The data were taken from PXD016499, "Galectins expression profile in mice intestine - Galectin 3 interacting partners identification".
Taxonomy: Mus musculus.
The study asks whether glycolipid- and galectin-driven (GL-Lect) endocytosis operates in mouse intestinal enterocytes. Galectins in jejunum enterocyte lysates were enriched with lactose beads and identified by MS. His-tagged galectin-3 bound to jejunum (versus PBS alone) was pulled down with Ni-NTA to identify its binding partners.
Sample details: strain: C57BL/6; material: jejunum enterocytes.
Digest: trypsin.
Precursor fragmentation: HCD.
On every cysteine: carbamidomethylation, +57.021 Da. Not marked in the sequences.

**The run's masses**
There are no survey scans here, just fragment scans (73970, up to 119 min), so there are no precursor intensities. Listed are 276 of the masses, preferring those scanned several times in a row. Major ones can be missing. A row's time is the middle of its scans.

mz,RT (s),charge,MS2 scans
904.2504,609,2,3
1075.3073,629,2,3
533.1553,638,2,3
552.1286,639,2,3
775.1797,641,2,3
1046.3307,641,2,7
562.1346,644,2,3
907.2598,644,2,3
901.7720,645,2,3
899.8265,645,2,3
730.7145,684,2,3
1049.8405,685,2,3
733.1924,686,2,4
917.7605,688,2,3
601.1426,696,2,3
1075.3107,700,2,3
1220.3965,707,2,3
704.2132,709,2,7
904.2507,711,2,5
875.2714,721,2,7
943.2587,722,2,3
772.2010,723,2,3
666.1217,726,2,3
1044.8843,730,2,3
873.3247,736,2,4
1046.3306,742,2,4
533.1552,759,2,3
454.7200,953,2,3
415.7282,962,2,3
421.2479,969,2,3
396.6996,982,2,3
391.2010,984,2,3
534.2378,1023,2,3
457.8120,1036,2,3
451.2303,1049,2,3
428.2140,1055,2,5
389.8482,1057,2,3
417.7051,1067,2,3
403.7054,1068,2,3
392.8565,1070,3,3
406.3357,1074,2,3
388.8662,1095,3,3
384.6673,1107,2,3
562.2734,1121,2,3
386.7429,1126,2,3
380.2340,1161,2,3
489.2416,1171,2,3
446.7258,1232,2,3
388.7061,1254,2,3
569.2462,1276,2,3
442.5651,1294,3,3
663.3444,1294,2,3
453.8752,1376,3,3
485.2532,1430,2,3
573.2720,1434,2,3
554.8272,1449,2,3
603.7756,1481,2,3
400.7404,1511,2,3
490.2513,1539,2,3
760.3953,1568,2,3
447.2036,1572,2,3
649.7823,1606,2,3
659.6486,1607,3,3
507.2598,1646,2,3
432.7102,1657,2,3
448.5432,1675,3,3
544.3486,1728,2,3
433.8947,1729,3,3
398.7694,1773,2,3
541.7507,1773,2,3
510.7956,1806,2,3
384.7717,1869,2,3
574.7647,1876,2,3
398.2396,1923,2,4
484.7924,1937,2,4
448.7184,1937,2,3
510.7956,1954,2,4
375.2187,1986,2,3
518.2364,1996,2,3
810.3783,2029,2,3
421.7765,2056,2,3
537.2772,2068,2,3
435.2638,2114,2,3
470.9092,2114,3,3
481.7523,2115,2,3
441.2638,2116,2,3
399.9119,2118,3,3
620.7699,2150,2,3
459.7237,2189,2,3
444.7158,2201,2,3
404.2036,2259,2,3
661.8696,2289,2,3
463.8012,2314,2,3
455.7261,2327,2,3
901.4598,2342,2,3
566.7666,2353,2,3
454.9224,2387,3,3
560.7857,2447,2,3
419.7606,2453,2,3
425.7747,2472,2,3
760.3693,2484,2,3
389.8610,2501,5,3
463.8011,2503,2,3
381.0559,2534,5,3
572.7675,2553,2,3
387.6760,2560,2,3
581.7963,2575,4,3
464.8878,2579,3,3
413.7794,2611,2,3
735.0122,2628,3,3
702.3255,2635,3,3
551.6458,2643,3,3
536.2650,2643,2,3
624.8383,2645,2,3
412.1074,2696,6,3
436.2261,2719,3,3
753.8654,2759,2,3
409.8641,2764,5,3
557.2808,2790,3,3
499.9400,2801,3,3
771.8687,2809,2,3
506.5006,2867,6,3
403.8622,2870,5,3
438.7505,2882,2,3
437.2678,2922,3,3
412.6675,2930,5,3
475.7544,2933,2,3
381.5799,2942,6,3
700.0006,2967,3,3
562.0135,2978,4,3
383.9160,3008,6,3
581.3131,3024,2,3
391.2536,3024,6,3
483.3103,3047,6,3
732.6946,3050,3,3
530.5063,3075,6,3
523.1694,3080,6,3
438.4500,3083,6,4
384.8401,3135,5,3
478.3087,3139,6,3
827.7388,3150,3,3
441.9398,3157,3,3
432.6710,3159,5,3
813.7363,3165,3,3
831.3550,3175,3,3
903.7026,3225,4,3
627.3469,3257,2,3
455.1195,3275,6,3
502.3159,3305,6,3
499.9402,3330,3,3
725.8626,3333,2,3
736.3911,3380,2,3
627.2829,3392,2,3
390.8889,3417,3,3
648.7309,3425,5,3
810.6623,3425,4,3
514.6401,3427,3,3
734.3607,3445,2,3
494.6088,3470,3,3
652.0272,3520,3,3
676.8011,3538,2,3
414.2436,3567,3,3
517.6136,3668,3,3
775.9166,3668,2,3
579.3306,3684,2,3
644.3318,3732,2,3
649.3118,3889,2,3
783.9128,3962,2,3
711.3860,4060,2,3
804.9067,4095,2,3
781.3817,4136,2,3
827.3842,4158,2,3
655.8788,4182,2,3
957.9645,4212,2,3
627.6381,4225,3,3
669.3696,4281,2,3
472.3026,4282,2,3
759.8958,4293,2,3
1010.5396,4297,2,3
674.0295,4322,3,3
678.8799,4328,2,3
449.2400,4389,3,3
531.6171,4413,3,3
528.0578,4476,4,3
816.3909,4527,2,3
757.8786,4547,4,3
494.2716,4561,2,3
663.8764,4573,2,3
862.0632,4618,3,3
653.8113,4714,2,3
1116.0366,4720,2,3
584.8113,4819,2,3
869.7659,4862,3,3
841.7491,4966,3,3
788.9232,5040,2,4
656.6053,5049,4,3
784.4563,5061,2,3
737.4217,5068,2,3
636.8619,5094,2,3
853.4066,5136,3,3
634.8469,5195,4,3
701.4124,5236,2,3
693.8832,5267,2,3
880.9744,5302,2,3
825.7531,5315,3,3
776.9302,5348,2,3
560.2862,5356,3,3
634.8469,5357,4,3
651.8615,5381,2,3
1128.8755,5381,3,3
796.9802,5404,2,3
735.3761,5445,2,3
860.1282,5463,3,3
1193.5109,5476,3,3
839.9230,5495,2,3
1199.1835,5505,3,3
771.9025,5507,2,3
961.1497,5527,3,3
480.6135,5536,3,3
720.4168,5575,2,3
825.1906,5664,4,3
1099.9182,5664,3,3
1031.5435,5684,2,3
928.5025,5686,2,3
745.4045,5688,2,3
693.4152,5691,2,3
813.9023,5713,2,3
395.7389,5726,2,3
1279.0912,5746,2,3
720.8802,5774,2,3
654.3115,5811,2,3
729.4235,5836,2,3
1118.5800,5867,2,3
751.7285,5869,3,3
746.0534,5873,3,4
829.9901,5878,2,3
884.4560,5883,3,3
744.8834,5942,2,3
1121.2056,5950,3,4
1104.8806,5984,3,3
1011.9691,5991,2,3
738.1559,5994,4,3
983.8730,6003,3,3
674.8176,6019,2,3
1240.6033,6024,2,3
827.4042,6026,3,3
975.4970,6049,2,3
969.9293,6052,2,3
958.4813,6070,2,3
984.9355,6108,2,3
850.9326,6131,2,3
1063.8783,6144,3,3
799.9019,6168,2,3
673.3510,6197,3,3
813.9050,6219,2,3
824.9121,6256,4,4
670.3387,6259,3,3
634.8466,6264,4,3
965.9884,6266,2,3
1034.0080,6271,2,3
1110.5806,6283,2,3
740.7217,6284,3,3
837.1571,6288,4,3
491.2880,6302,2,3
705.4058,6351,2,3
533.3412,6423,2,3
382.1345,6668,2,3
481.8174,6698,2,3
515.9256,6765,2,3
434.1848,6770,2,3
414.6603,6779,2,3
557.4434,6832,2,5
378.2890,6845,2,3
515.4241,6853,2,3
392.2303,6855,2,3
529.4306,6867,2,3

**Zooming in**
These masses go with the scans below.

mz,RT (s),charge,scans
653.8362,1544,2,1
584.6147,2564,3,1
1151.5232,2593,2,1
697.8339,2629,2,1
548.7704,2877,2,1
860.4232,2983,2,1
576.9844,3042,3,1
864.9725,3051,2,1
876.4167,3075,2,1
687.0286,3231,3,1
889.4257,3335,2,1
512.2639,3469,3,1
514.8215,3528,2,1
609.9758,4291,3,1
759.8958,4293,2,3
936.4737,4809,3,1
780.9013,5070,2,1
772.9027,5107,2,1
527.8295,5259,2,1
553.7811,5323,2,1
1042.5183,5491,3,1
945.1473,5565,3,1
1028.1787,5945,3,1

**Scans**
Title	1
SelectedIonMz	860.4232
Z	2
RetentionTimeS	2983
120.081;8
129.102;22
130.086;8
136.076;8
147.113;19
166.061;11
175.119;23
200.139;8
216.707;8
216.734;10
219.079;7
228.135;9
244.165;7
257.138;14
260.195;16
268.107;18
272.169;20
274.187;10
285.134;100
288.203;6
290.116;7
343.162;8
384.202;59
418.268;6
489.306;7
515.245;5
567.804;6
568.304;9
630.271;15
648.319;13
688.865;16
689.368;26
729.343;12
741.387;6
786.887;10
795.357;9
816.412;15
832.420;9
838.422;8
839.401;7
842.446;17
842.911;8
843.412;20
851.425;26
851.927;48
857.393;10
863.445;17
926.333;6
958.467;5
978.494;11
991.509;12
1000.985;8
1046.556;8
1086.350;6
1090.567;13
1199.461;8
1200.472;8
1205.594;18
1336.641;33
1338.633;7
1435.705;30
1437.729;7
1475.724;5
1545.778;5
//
Marked peaks: b2 285.134; b3 384.202; precursor-H2O++ isotope 851.927; y13 1336.641; y14 1435.705; precursor-H2O++ 851.425; y1-H2O 129.102; y1 147.113; y12 1205.594; y9 863.445; y2 260.195; b5 630.271; a2 257.138; y11 1090.567; y10 991.509; b6 729.343; y15++ 786.887; b7 857.393; int. VQ 228.135; int. DVQ 343.162; int. VQ-CO 200.139; y1-NH3 130.086; immonium F 120.081; y5 489.306; b7-H2O 839.401; y4 418.268; b4 515.245
Interpretation: FHVMDVQGSTEASAIK
Conf.: 99%

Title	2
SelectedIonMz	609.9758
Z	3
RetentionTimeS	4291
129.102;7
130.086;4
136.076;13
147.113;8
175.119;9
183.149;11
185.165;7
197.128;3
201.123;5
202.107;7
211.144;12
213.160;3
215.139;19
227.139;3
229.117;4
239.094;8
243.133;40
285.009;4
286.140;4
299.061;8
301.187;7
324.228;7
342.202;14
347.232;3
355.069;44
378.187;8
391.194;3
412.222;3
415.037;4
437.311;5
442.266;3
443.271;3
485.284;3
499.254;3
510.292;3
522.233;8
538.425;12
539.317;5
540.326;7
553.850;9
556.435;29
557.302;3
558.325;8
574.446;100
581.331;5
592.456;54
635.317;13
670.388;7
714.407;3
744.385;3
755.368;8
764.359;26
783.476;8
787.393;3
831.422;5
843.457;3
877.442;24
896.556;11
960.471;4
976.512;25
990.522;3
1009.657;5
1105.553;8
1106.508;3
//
Marked peaks: y1 147.113; y1-H2O 129.102; b7 831.422; y1-NH3 130.086; b8 960.471; y2-NH3 227.139; y9++ 499.254
Interpretation: INVLEDFEGENPQVPK
Conf.: 60%
Alternatives: something else (confidence 40%)
Likely interfering peptide: IEVIEIMTDR [z=2] - y1 175.119; b2 243.133; b3 342.202; y3 391.194; y4 522.233; y5 635.317; y6 764.359; y7 877.442; y8 976.512; y9 1105.553

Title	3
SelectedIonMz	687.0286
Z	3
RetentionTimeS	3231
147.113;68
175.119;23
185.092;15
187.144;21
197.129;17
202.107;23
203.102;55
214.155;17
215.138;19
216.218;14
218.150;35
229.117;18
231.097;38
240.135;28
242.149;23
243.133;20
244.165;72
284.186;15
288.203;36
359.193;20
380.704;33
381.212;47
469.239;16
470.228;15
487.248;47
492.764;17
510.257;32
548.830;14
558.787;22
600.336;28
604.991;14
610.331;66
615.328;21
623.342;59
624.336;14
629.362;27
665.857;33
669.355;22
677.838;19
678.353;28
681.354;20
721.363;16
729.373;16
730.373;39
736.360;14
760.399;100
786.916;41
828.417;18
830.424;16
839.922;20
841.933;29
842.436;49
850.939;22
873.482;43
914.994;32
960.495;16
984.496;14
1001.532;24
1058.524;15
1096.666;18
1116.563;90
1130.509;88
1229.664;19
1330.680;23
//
Marked peaks: y6 760.399; y9 1116.563; y1 147.113; y15+++ 610.331; y5 623.342; a2 203.102; y14-NH3++ 842.436; y3 381.212; b4 487.248; y7 873.482; y13++ 786.916; y12++ 730.373; b2 231.097; y2 218.150; y11++ 665.857; y6++ 380.704; y15++ 914.994; y4 510.257; y14-H2O++ 841.933; b5 600.336; y8 1001.532; y11 1330.680; int. QL 242.149; y9++ 558.787; y14++ 850.939; int. TI-CO 187.144; y10++ 615.328; b3 359.193; precursor-NH3+++ 681.354; b14++ 839.922; int. LE 243.133; y10 1229.664; int. TI 215.138; int. ID 229.117; int. QL-CO 214.155; int. TI-H2O 197.129; y8-NH3++ 492.764; y12-H2O++ 721.363; b7 830.424; b6 729.373; b4-H2O 469.239; b9 1058.524; b4-NH3 470.228
Interpretation: TEKQLETIDQLHLEYAK
Conf.: 99%

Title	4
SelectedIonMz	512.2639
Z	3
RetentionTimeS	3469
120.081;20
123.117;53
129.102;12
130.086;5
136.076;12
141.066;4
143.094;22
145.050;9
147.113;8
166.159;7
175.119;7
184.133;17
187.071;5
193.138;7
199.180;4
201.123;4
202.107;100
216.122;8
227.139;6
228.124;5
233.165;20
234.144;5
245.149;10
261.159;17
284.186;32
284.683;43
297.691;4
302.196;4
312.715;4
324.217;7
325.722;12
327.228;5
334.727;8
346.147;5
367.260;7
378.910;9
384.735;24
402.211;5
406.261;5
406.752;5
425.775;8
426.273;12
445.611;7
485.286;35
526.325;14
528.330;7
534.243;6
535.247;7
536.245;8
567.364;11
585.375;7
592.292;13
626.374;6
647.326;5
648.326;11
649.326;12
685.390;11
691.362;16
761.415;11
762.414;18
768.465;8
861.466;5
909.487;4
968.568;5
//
Marked peaks: y7 691.362; y6 592.292; y1-H2O 129.102; y1 147.113; y1-NH3 130.086; y9 861.466; y2 234.144; b2 187.071
Interpretation: ADIGVAM(ox)GIVGSDVSK
Conf.: 90%

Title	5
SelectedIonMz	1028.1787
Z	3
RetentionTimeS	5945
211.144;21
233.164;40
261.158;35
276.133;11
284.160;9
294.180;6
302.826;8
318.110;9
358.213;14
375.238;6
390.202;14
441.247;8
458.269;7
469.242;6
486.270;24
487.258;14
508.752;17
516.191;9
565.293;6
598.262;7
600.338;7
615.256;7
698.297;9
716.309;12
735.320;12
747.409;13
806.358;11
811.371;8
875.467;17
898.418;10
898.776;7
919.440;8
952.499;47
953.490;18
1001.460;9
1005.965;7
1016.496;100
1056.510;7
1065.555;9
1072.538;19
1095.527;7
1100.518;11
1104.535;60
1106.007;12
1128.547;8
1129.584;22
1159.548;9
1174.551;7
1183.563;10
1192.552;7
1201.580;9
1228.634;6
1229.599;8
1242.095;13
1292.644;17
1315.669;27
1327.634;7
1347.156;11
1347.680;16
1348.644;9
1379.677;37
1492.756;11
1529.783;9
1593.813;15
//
Marked peaks: y8 1016.496; y19++ 1104.535; y8-CH4SO 952.499; a2 233.164; y11 1379.677; b2 261.158; y11-CH4SO 1315.669; int. PIFQ 486.270; y9 1129.584; int. PI 211.144; y19-CH4SO++ 1072.538; y10 1292.644; y8++ 508.752; b7 875.467; y13 1593.813; int. PIF 358.213; b3 390.202; b4 487.258; y21++ 1242.095; b6 747.409; y5 735.320; y12 1492.756; y6 806.358; y23++ 1347.156; int. FQ 276.133; y20-H2O++ 1159.548; int. PTSDD 516.191; y7 919.440; b5 600.338; y4 598.262; y19-H2O++ 1095.527; b4-H2O 469.242; y9++ 565.293
Interpretation: FLEPIFQPTSDDVTISYLPLAHM(ox)FER
Conf.: 99%

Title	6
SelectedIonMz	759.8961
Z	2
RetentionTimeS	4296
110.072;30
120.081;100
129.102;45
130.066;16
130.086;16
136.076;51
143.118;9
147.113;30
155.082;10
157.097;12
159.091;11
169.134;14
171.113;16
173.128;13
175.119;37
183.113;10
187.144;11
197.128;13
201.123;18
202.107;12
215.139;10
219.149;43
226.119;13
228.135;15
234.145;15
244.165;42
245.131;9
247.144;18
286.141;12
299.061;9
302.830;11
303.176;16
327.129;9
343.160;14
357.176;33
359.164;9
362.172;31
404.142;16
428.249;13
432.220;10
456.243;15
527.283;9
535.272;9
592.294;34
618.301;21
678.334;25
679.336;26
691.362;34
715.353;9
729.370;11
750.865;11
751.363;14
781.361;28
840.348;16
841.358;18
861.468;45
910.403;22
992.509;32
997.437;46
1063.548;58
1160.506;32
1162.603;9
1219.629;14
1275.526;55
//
Against scan 4, this peptide measures about 15.99 Da lighter. Recurring here: that scan's y1, y2, y6, y7 and y9.
Marked peaks: y11 1063.548; y9 861.468; y1-H2O 129.102; y7 691.362; y6 592.294; b4 357.176; y10 992.509; y1 147.113; y1-NH3 130.086; int. GVA 228.135; y2 234.145; b5 456.243; y13 1219.629; a5 428.249; int. DIG 286.141; b6 527.283; y5 535.272
Interpretation: ADIGVAMGIVGSDVSK
Conf.: 99%

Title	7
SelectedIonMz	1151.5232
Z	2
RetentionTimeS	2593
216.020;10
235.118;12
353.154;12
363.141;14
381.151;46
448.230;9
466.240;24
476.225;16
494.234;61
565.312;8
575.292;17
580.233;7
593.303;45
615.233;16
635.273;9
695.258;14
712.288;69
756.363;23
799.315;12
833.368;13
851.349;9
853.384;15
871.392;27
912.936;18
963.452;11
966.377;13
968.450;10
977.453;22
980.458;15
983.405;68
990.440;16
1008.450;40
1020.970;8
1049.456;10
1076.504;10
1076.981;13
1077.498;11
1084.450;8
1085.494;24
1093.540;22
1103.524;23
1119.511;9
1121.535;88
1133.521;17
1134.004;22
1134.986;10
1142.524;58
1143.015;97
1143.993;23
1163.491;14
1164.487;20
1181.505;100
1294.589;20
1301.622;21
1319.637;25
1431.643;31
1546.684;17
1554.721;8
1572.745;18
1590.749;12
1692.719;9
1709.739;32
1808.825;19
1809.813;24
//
Marked peaks: y11 1181.505; precursor-NH3++ 1143.015; b10 1121.535; y6 712.288; y9 983.405; b5 494.234; precursor-H2O++ 1142.524; b4 381.151; b6 593.303; b9 1008.450; y15 1709.739; y13 1431.643; b8 871.392; b12 1319.637; b20++ 1085.494; a5 466.240; b7 756.363; b10-H2O 1103.524; b18++ 977.453; a10 1093.540; b12-H2O 1301.622; y11-NH3 1164.487; y12 1294.589; b15-H2O 1572.745; b17++ 912.936; b6-H2O 575.292; y14 1546.684; y5 615.233; b9-H2O 990.440; b5-H2O 476.225; b8-H2O 853.384; a9 980.458; b4-H2O 363.141; y11-H2O 1163.491; y6-NH3 695.258; y9-NH3 966.377; a4 353.154; b15 1590.749; int. PH 235.118; y7 799.315; b18-H2O++ 968.450; y15-NH3 1692.719; int. PSSPHE 635.273; a6 565.312; b19++ 1020.970; y10 1084.450; int. PHESE 580.233
Interpretation: EGGHIVYDHLPTPSSPHESEN
Conf.: 99%

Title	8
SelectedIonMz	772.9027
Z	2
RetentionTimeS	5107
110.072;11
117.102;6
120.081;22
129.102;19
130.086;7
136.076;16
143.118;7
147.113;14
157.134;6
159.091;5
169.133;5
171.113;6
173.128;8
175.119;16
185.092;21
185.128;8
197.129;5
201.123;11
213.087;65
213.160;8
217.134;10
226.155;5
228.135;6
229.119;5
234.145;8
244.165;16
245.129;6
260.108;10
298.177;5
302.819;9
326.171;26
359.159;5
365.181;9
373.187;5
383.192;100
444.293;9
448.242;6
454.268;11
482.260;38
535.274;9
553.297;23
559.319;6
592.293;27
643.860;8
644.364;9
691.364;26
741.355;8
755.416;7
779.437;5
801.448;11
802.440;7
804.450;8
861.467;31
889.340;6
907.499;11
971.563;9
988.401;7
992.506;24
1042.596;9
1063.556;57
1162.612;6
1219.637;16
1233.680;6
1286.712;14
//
Compared with scan 6, this peptide measures about 26.01 Da heavier. Shared peaks include that scan's y1, y2, y5, y6, y7, y9, y10 and y13. Moved by the same mass: scan 6's b4 to 383.192, b5 to 482.260, b6 to 553.297.
Marked peaks: b4 383.192; b2 213.087; b5 482.260; y9 861.467; y6 592.293; b3 326.171; y7 691.364; y10 992.506; b6 553.297; a2 185.092; y1-H2O 129.102; y13 1219.637; y1 147.113; a5 454.268; int. DI-CO 201.123; int. AMG 260.108; y5 535.274; b4-H2O 365.181; y2 234.145; y8 804.450; b8 741.355; int. IV 213.160; int. IG-CO 143.118; y1-NH3 130.086; y12 1162.612; int. GVA 228.135; int. IG 171.113; y4 448.242; int. DI 229.119; a3 298.177; int. AMGI 373.187
Interpretation: (+26)-ADIGVAMGIVGSDVSK
Conf.: 90%

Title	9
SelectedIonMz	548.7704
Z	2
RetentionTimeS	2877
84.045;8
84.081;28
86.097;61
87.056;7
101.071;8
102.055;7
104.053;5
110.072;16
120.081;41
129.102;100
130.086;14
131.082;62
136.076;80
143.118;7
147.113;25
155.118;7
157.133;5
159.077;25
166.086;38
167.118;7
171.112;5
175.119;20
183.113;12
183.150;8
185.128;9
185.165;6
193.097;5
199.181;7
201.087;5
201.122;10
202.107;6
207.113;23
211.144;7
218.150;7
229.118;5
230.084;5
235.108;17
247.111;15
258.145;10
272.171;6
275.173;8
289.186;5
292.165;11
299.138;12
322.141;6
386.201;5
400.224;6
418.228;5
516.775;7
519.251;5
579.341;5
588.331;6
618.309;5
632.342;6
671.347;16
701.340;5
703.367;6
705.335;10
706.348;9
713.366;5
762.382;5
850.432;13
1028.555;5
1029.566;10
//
Marked peaks: y1-H2O 129.102; immonium L/I 86.097; immonium F 120.081; immonium K-NH3 84.081; y1 147.113; b2 247.111; y1-NH3 130.086; y7 850.432; b2-CH4SO 183.113; y2-NH3 258.145; y2 275.173; immonium Q 101.071; immonium E-H2O 84.045; immonium E 102.055; precursor-CH4SO++ 516.775; y5 588.331; y6 703.367; y3-H2O 386.201; immonium M 104.053
Interpretation: VM(ox)FDALEQK
Conf.: 99%

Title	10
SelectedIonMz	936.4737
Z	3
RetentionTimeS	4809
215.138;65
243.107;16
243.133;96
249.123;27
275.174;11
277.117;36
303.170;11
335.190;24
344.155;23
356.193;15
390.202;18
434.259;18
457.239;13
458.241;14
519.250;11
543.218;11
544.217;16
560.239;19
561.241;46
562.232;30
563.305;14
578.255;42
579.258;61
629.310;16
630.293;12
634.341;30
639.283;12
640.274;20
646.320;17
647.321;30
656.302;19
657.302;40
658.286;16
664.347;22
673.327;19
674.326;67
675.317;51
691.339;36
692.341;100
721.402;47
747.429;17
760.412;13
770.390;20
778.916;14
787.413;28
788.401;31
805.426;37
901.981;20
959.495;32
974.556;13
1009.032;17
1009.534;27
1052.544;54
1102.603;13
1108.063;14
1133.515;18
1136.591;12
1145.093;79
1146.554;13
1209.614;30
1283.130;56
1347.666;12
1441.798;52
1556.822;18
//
Marked peaks: b2 243.133; y21++ 1145.093; a2 215.138; y23++ 1283.130; y19++ 1052.544; y13 1441.798; y13++ 721.402; int. EF 277.117; y17++ 959.495; y6 634.341; y22++ 1209.614; int. EF-CO 249.123; y18++ isotope 1009.534; y3 335.190; y14-NH3++ 770.390; y16++ 901.981; b3 390.202; y4 434.259; y14 1556.822; y7 747.429; y18++ 1009.032; int. QN 243.107; int. QNL 356.193; y20-NH3++ 1108.063; y5 563.305; y14++ 778.916; y9 974.556; y10 1102.603; y24++ 1347.666; y21-NH3++ 1136.591; b4 519.250
Interpretation: IEFEGQSVDFVDPNKQNLIAEVSTK
Conf.: 99%

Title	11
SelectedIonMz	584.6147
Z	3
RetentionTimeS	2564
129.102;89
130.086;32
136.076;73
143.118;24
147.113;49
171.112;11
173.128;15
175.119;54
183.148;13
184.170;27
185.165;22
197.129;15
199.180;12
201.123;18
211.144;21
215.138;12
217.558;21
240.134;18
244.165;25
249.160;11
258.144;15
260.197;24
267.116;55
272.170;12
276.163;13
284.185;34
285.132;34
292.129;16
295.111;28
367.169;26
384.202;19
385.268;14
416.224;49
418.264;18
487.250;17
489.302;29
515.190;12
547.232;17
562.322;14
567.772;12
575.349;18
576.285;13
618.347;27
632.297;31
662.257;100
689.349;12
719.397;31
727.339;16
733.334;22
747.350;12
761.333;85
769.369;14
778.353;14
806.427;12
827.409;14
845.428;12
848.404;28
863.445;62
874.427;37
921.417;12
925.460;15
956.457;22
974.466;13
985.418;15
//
Against scan 1, this peptide measures about 31.99 Da heavier. Recurring here: that scan's b2, b3, y1, y2, y4, y5 and y9. Moved by the same mass: that scan's b4 to 547.232, b5 to 662.257, b6 to 761.333.
Marked peaks: b5 662.257; y1-H2O 129.102; b6 761.333; y9 863.445; y1 147.113; b2 285.132; y1-NH3 130.086; y7 719.397; y5 489.302; y6 618.347; y2 260.197; a6 733.334; b3 384.202; y4-NH3++ 201.123; y4 418.264; y10-H2O++ 487.250; b4 547.232; y10-NH3 974.466; y8 806.427; y9-H2O 845.428; int. HVM(diox)D 515.190
Interpretation: FHVM(diox)DVQGSTEASAIK
Conf.: 90%

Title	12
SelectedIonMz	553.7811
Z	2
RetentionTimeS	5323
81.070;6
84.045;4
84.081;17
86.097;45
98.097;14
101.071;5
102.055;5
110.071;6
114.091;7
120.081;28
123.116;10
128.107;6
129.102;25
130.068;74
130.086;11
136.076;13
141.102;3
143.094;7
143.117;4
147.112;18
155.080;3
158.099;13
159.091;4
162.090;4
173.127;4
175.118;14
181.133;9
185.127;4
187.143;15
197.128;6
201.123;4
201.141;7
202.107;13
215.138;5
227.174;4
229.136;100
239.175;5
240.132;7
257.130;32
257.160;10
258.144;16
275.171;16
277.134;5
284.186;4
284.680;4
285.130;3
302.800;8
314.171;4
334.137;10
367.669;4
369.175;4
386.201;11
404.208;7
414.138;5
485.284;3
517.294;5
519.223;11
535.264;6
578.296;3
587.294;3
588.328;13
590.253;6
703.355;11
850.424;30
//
Compared with scan 9, the neutral mass is about 10.02 Da heavier. Recurring here: scan 9's y1, y2, y5 and y7. Shifted by that mass: that scan's b2 to 257.130.
Marked peaks: a2 229.136; immonium L/I 86.097; b2 257.130; y7 850.424; immonium F 120.081; y1-H2O 129.102; y1 147.112; immonium K-NH3 84.081; y2-NH3 258.144; y2 275.171; a1 98.097; y5 588.328; y3-H2O 386.201; b4 519.223; y1-NH3 130.086; b6 703.355; y2-H2O 257.160; int. FDA 334.137; b3 404.208; b5 590.253; immonium E 102.055; immonium Q 101.071; y4 517.294; immonium E-H2O 84.045; int. ALE 314.171; int. AL 185.127
Interpretation: (+26)-VMFDALEQK
Conf.: 90%

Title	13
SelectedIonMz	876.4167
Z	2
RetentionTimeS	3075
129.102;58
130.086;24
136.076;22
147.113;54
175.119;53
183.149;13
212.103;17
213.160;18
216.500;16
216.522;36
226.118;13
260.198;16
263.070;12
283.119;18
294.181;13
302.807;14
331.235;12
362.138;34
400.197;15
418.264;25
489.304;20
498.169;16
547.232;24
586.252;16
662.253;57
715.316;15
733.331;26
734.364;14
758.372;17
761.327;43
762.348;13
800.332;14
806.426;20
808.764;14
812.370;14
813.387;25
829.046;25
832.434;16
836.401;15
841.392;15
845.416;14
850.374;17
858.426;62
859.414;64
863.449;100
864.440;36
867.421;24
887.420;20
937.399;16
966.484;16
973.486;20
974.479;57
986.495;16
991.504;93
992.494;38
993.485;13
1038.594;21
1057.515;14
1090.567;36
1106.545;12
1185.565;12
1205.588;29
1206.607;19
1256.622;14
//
Compared with scan 1, this peptide measures about 31.99 Da heavier. The peaks in common include that scan's y1, y2, y4, y5, y9, y10, y11 and y12. Shifted by that mass: that scan's b4 to 547.232, b5 to 662.253, b6 to 761.327.
Marked peaks: y9 863.449; y10 991.504; y1-H2O 129.102; b5 662.253; y10-NH3 974.479; y1 147.113; b6 761.327; y11 1090.567; int. VM(ox)D 362.138; y12 1205.588; a6 733.331; y4 418.264; precursor-H2O++ 867.421; b4 547.232; y1-NH3 130.086; y10-H2O 973.486; y8 806.426; y5 489.304; b2-H2O 283.119; y2 260.198; b3 400.197; int. M(ox)D 263.070; y3 331.235
Interpretation: FH(ox)VM(ox)DVQGSTEASAIK
Conf.: 75%
Alternatives: something else (confidence 25%)

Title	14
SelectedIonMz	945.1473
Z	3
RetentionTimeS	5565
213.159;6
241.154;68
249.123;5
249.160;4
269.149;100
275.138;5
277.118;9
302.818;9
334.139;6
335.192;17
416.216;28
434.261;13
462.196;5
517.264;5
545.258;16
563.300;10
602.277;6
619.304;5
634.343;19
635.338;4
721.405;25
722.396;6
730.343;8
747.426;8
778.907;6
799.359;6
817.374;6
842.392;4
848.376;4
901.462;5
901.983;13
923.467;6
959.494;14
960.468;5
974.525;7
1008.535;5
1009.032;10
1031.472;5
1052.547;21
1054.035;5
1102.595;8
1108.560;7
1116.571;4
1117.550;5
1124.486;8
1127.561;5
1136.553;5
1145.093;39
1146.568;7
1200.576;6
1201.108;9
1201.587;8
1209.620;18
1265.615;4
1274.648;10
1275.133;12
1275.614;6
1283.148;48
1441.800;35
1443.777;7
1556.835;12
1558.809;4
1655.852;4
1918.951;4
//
Compared with scan 10, this peptide measures about 26.02 Da heavier. Shared peaks include scan 10's y14++, y16++, y17++, y18++, y19++, y21++, y22++ and y23++. Shifted by that mass: scan 10's b2 to 269.149, b3 to 416.216, b4 to 545.258.
Marked peaks: b2 269.149; a2 241.154; y23++ 1283.148; y21++ 1145.093; y13 1441.800; b3 416.216; y13++ 721.405; y19++ 1052.547; y6 634.343; y22++ 1209.620; y3 335.192; b4 545.258; y17++ 959.494; y4 434.261; y16++ 901.983; y14 1556.835; y23-NH3++ 1274.648; y5 563.300; y18++ 1009.032; int. EF 277.118; y22-NH3++ 1201.108; y7 747.426; b6 730.343; y10 1102.595; int. FEG 334.139; y14++ 778.907; b5 602.277; b21++ 1200.576; b7 817.374; b7-H2O 799.359; b9 1031.472; int. FEGQ 462.196; int. EF-CO 249.123; a4 517.264; b20-NH3++ 1127.561; y20++ 1116.571
Interpretation: (+26)-IEFEGQSVDFVDPNKQNLIAEVSTK
Conf.: 85%
Alternatives: something else (confidence 15%)

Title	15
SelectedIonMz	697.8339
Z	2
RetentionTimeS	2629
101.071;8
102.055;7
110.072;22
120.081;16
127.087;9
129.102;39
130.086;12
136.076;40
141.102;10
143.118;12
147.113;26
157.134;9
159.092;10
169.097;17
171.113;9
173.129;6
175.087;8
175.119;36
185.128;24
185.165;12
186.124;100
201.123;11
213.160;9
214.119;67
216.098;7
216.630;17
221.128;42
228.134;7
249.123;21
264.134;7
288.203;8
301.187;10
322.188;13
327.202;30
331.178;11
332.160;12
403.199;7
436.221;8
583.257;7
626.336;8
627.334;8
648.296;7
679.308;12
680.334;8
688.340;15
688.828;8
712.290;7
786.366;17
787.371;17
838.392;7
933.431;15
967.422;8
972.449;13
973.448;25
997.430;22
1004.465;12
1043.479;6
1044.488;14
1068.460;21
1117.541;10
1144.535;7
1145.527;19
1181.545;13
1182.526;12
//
Marked peaks: a2 186.124; b2 214.119; y1-H2O 129.102; b3 327.202; y1 147.113; y8 997.430; y9 1068.460; y8-CH4SO 933.431; y10 1181.545; y2-NH3 332.160; y1-NH3 130.086; y9-CH4SO 1004.465; y2-H2O 331.178; immonium W 159.092; precursor-H2O++ 688.828; y3 436.221; y4 583.257; immonium E 102.055; y5 712.290; y5-CH4SO 648.296
Interpretation: NVLAGEVEM(ox)SW(ox)K
Conf.: 75%
Alternatives: something else (confidence 25%)

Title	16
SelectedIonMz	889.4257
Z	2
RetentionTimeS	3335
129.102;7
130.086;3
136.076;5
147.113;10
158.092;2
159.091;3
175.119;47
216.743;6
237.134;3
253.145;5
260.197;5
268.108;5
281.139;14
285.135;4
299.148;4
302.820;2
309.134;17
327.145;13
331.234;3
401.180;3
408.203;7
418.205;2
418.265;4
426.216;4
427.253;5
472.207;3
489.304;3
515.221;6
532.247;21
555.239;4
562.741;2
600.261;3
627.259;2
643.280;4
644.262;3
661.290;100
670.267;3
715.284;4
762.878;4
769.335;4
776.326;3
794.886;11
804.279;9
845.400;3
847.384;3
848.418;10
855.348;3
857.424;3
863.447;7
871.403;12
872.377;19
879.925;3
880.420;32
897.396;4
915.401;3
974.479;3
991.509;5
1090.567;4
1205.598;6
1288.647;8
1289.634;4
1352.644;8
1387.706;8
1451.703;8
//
Compared with scan 1, this peptide measures about 58.01 Da heavier. The peaks in common include scan 1's y1, y2, y4, y5, y9, y10, y11 and y12. Moved by the same mass: scan 1's b7 to 915.401.
Marked peaks: precursor-H2O++ 880.420; b2-H2O 309.134; b2 327.145; y15++ 794.886; y1 147.113; y14 1451.703; y13 1352.644; y14-CH4SO 1387.706; y9 863.447; y1-H2O 129.102; b3-H2O 408.203; y12 1205.598; y2 260.197; y10 991.509; y11 1090.567; b3 426.216; b6-H2O 769.335; a2 299.148; b7-H2O 897.396; b4-H2O 555.239; y4 418.265; b5-H2O 670.267; y1-NH3 130.086; y5 489.304; y3 331.234; y10-NH3 974.479; precursor-CH4SO++ 857.424; b7 915.401
Interpretation: (ac)-FHVM(ox)DVQGSTEASAIK
Conf.: 85%
Alternatives: something else (confidence 15%)

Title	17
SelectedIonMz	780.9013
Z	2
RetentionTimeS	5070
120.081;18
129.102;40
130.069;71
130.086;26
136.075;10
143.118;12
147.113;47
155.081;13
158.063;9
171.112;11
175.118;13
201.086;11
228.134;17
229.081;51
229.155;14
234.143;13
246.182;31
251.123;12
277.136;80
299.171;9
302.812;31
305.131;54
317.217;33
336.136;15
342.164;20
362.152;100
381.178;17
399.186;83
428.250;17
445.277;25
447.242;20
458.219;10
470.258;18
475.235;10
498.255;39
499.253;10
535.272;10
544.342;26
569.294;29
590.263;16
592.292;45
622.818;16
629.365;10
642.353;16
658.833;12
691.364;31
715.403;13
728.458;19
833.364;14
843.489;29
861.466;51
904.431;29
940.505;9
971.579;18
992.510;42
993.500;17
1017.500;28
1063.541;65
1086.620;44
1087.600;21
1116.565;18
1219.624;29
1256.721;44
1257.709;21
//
Relative to scan 6, the neutral mass is about 42.01 Da heavier. Shared peaks include that scan's y2, y5, y6, y7, y9, y10, y11 and y13. Shifted by that mass: that scan's b4 to 399.186, b5 to 498.255, b6 to 569.294.
Marked peaks: b4 399.186; y11 1063.541; y9 861.466; b2 229.081; y1 147.113; y6 592.292; y10 992.510; y1-H2O 129.102; b5 498.255; y7 691.364; b6 569.294; y13 1219.624; y1-NH3 130.086; b3 342.164; a5 470.258; int. GVA 228.134; b4-H2O 381.178; y2 234.143; a2 201.086; y5 535.272
Interpretation: (ac)-ADIGVAMGIVGSDVSK
Conf.: 85%
Alternatives: something else (confidence 15%)

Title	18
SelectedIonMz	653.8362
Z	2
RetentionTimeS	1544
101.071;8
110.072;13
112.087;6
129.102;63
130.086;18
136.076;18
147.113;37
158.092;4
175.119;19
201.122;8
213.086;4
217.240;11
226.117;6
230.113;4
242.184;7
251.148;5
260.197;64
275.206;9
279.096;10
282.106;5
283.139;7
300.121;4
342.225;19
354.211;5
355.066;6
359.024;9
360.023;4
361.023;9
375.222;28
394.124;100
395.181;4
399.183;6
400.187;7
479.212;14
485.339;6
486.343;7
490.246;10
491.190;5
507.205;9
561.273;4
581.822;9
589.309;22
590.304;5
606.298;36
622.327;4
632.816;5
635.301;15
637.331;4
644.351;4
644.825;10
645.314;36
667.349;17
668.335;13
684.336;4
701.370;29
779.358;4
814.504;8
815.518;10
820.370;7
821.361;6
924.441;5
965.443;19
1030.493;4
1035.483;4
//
Marked peaks: y5 606.298; precursor-NH3++ 645.314; b6 701.370; b3 342.225; y8 965.443; y1 175.119; immonium Y 136.076; precursor-H2O++ 644.825; immonium R-NH3 112.087; b9 1035.483; y1-NH3 158.092; y9++ 561.273; b6-NH3 684.336
Interpretation: KGRPFDYNGPR
Conf.: 99%

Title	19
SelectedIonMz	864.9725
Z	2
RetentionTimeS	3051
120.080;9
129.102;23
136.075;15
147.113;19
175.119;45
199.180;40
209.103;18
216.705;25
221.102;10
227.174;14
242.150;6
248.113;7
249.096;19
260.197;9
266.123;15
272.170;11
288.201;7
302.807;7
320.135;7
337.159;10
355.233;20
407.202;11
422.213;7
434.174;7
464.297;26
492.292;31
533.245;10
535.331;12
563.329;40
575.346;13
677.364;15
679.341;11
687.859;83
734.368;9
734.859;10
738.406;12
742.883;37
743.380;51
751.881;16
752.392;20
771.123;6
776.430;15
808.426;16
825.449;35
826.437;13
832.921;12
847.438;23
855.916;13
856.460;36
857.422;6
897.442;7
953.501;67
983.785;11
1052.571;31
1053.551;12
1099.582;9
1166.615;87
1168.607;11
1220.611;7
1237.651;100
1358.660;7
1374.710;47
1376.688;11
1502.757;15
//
Marked peaks: y11 1237.651; y10 1166.615; y12++ 687.859; y8 953.501; y13-NH3++ 743.380; y12 1374.710; y1 175.119; b5 563.329; a2 199.180; y13-H2O++ 742.883; precursor-NH3++ 856.460; y7 825.449; b4 492.292; y9 1052.571; a4 464.297; b3 355.233; int. HA 209.103; y14++ 808.426; y13++ 751.881; immonium Y 136.075; b6 677.364; int. QH 266.123; y13 1502.757; b7 776.430; b2 227.174; y5 575.346; a5 535.331; y6 738.406; y12-NH3++ 679.341; int. QHA 337.159; y11-NH3 1220.611; y2 288.201; int. HANV 422.213; int. IQ 242.150
Interpretation: LIQHANVQSYSSLIR
Conf.: 99%

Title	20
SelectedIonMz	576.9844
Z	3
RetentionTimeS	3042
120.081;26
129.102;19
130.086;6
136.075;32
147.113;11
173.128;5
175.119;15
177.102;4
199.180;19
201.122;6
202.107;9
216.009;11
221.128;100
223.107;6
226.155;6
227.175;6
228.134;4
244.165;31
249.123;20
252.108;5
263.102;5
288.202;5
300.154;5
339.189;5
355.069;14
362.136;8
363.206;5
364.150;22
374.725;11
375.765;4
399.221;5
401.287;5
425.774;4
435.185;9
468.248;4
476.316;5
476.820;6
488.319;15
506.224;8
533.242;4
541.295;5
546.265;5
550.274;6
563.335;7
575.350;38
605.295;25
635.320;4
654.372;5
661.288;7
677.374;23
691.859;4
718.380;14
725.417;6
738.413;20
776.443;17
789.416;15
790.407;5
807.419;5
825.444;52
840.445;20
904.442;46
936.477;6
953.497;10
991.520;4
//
Same neutral mass as scan 19, at another charge and at about the same time. Recurring here: that scan's b6, b7, y1, y2, y5, y6, y7 and y8.
Marked peaks: y7 825.444; y5 575.350; immonium Y 136.075; b6 677.374; y6 738.413; a2 199.180; b7 776.443; y4 488.319; y1 175.119; y8 953.497; b5 563.335; y8-NH3 936.477; b2 227.175; b6++ 339.189; y3 401.287; y2 288.202; y8-H2O++ 468.248
Interpretation: LIQHANVQSYSSLIR
Conf.: 99%
Likely interfering peptide: TFDAIVM(ox)DPK [z=2] - y1 147.113; y2 244.165; b2 249.123; b3 364.150; b4 435.185; y4 506.224; y5 605.295; y6 718.380; y7 789.416; y8 904.442

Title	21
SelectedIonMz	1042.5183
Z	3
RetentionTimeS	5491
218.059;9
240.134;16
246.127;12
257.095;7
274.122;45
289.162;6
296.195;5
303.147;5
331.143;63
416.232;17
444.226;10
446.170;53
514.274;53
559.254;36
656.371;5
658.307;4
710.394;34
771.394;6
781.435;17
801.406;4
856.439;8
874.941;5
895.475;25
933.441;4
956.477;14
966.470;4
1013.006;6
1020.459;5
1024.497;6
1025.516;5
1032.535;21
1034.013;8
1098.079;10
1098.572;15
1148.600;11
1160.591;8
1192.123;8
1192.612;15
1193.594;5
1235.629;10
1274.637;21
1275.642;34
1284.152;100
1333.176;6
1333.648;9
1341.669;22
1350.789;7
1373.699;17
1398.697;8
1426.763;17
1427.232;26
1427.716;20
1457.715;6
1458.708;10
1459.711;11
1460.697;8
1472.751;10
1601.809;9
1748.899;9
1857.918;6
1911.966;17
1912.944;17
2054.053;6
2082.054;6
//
Marked peaks: y24++ 1284.152; b3 331.143; int. CGLD 446.170; y5 514.274; b2 274.122; b5 559.254; y7 710.394; y24-NH3++ 1275.642; y9 895.475; y25++ 1341.669; y12 1274.637; y10 1032.535; a4 416.232; y8 781.435; y13 1373.699; y17 1911.966; y20++ isotope 1098.572; y17++ 956.477; a2 246.127; y21++ 1148.600; y23++ 1235.629; y20++ 1098.079; b4 444.226; y16 1748.899; int. CG 218.059; y15 1601.809; y22++ 1192.123; y11 1160.591; y3 289.162; y19 2082.054; y16++ 874.941; a3 303.147; y15++ 801.406
Interpretation: ICGLDPSSTLGIYFEVVNQHNAPVPQGGR
Conf.: 99%

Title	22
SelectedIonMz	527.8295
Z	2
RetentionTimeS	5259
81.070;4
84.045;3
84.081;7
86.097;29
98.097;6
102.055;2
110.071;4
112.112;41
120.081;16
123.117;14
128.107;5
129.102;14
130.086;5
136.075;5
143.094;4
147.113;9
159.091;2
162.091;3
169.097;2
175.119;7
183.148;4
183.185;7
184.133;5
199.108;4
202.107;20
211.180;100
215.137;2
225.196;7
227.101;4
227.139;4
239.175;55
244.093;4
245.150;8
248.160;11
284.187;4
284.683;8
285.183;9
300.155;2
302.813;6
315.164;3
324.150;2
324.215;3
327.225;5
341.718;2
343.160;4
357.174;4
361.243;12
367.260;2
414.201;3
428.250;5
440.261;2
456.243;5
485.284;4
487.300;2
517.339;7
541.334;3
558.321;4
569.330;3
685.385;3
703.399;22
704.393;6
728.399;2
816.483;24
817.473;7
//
Marked peaks: a2 211.180; b2 239.175; immonium L/I 86.097; y8 816.483; y7 703.399; y1-H2O 129.102; y3 361.243; y2 248.160; y1 147.113; immonium K-NH3 84.081; y5 517.339; a1 98.097; y1-NH3 130.086; int. IGEG 357.174; int. GEGV 343.160; int. GEG 244.093; immonium E-H2O 84.045; y7-H2O 685.385; int. LT 215.137; immonium E 102.055; int. IGE 300.155
Interpretation: (+26)-VLIGEGVLTK
Conf.: 45%
Alternatives: (+26)-VLLGEGVLTK (confidence 45%)
These differ only by I and L, which have the same mass.

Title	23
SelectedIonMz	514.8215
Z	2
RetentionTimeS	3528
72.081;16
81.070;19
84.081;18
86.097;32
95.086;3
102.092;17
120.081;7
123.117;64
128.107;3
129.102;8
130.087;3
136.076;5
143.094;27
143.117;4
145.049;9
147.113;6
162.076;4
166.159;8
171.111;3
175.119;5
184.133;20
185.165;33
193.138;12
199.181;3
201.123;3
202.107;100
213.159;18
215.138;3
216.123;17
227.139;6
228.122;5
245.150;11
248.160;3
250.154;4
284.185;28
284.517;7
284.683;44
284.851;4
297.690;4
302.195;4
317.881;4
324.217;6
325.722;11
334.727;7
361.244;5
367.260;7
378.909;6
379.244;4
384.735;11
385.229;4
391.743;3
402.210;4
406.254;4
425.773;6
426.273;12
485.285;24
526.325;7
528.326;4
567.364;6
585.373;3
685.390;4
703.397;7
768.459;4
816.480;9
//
Marked peaks: a2 185.165; immonium L/I 86.097; b2 213.159; immonium K-NH3 84.081; immonium V 72.081; y8 816.480; y1-H2O 129.102; y7 703.397; y1 147.113; y3 361.244; y7-H2O 685.390; y1-NH3 130.087; y2 248.160
Interpretation: VLIGEGVLTK
Conf.: 70%
Alternatives: VLLGEGVLTK (confidence 30%)
These differ only by I and L, which have the same mass.

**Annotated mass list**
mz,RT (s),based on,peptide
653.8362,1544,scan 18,KGRPFDYNGPR
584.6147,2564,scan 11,FHVM(diox)DVQGSTEASAIK
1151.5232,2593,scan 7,EGGHIVYDHLPTPSSPHESEN
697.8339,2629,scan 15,NVLAGEVEM(ox)SW(ox)K (uncertain)
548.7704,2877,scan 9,VM(ox)FDALEQK
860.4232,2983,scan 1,FHVMDVQGSTEASAIK
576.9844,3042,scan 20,LIQHANVQSYSSLIR
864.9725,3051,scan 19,LIQHANVQSYSSLIR
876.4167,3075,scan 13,FH(ox)VM(ox)DVQGSTEASAIK (uncertain)
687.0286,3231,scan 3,TEKQLETIDQLHLEYAK
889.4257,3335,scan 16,(ac)-FHVM(ox)DVQGSTEASAIK
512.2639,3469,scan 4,ADIGVAM(ox)GIVGSDVSK
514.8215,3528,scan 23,VLIGEGVLTK (I or L uncertain)
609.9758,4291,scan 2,INVLEDFEGENPQVPK (uncertain)
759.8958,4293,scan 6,ADIGVAMGIVGSDVSK
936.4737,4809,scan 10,IEFEGQSVDFVDPNKQNLIAEVSTK
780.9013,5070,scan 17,(ac)-ADIGVAMGIVGSDVSK
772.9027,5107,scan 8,(+26)-ADIGVAMGIVGSDVSK
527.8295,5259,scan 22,(+26)-VLIGEGVLTK (I or L uncertain)
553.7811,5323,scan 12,(+26)-VMFDALEQK
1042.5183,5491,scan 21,ICGLDPSSTLGIYFEVVNQHNAPVPQGGR
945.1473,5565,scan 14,(+26)-IEFEGQSVDFVDPNKQNLIAEVSTK
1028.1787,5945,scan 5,FLEPIFQPTSDDVTISYLPLAHM(ox)FER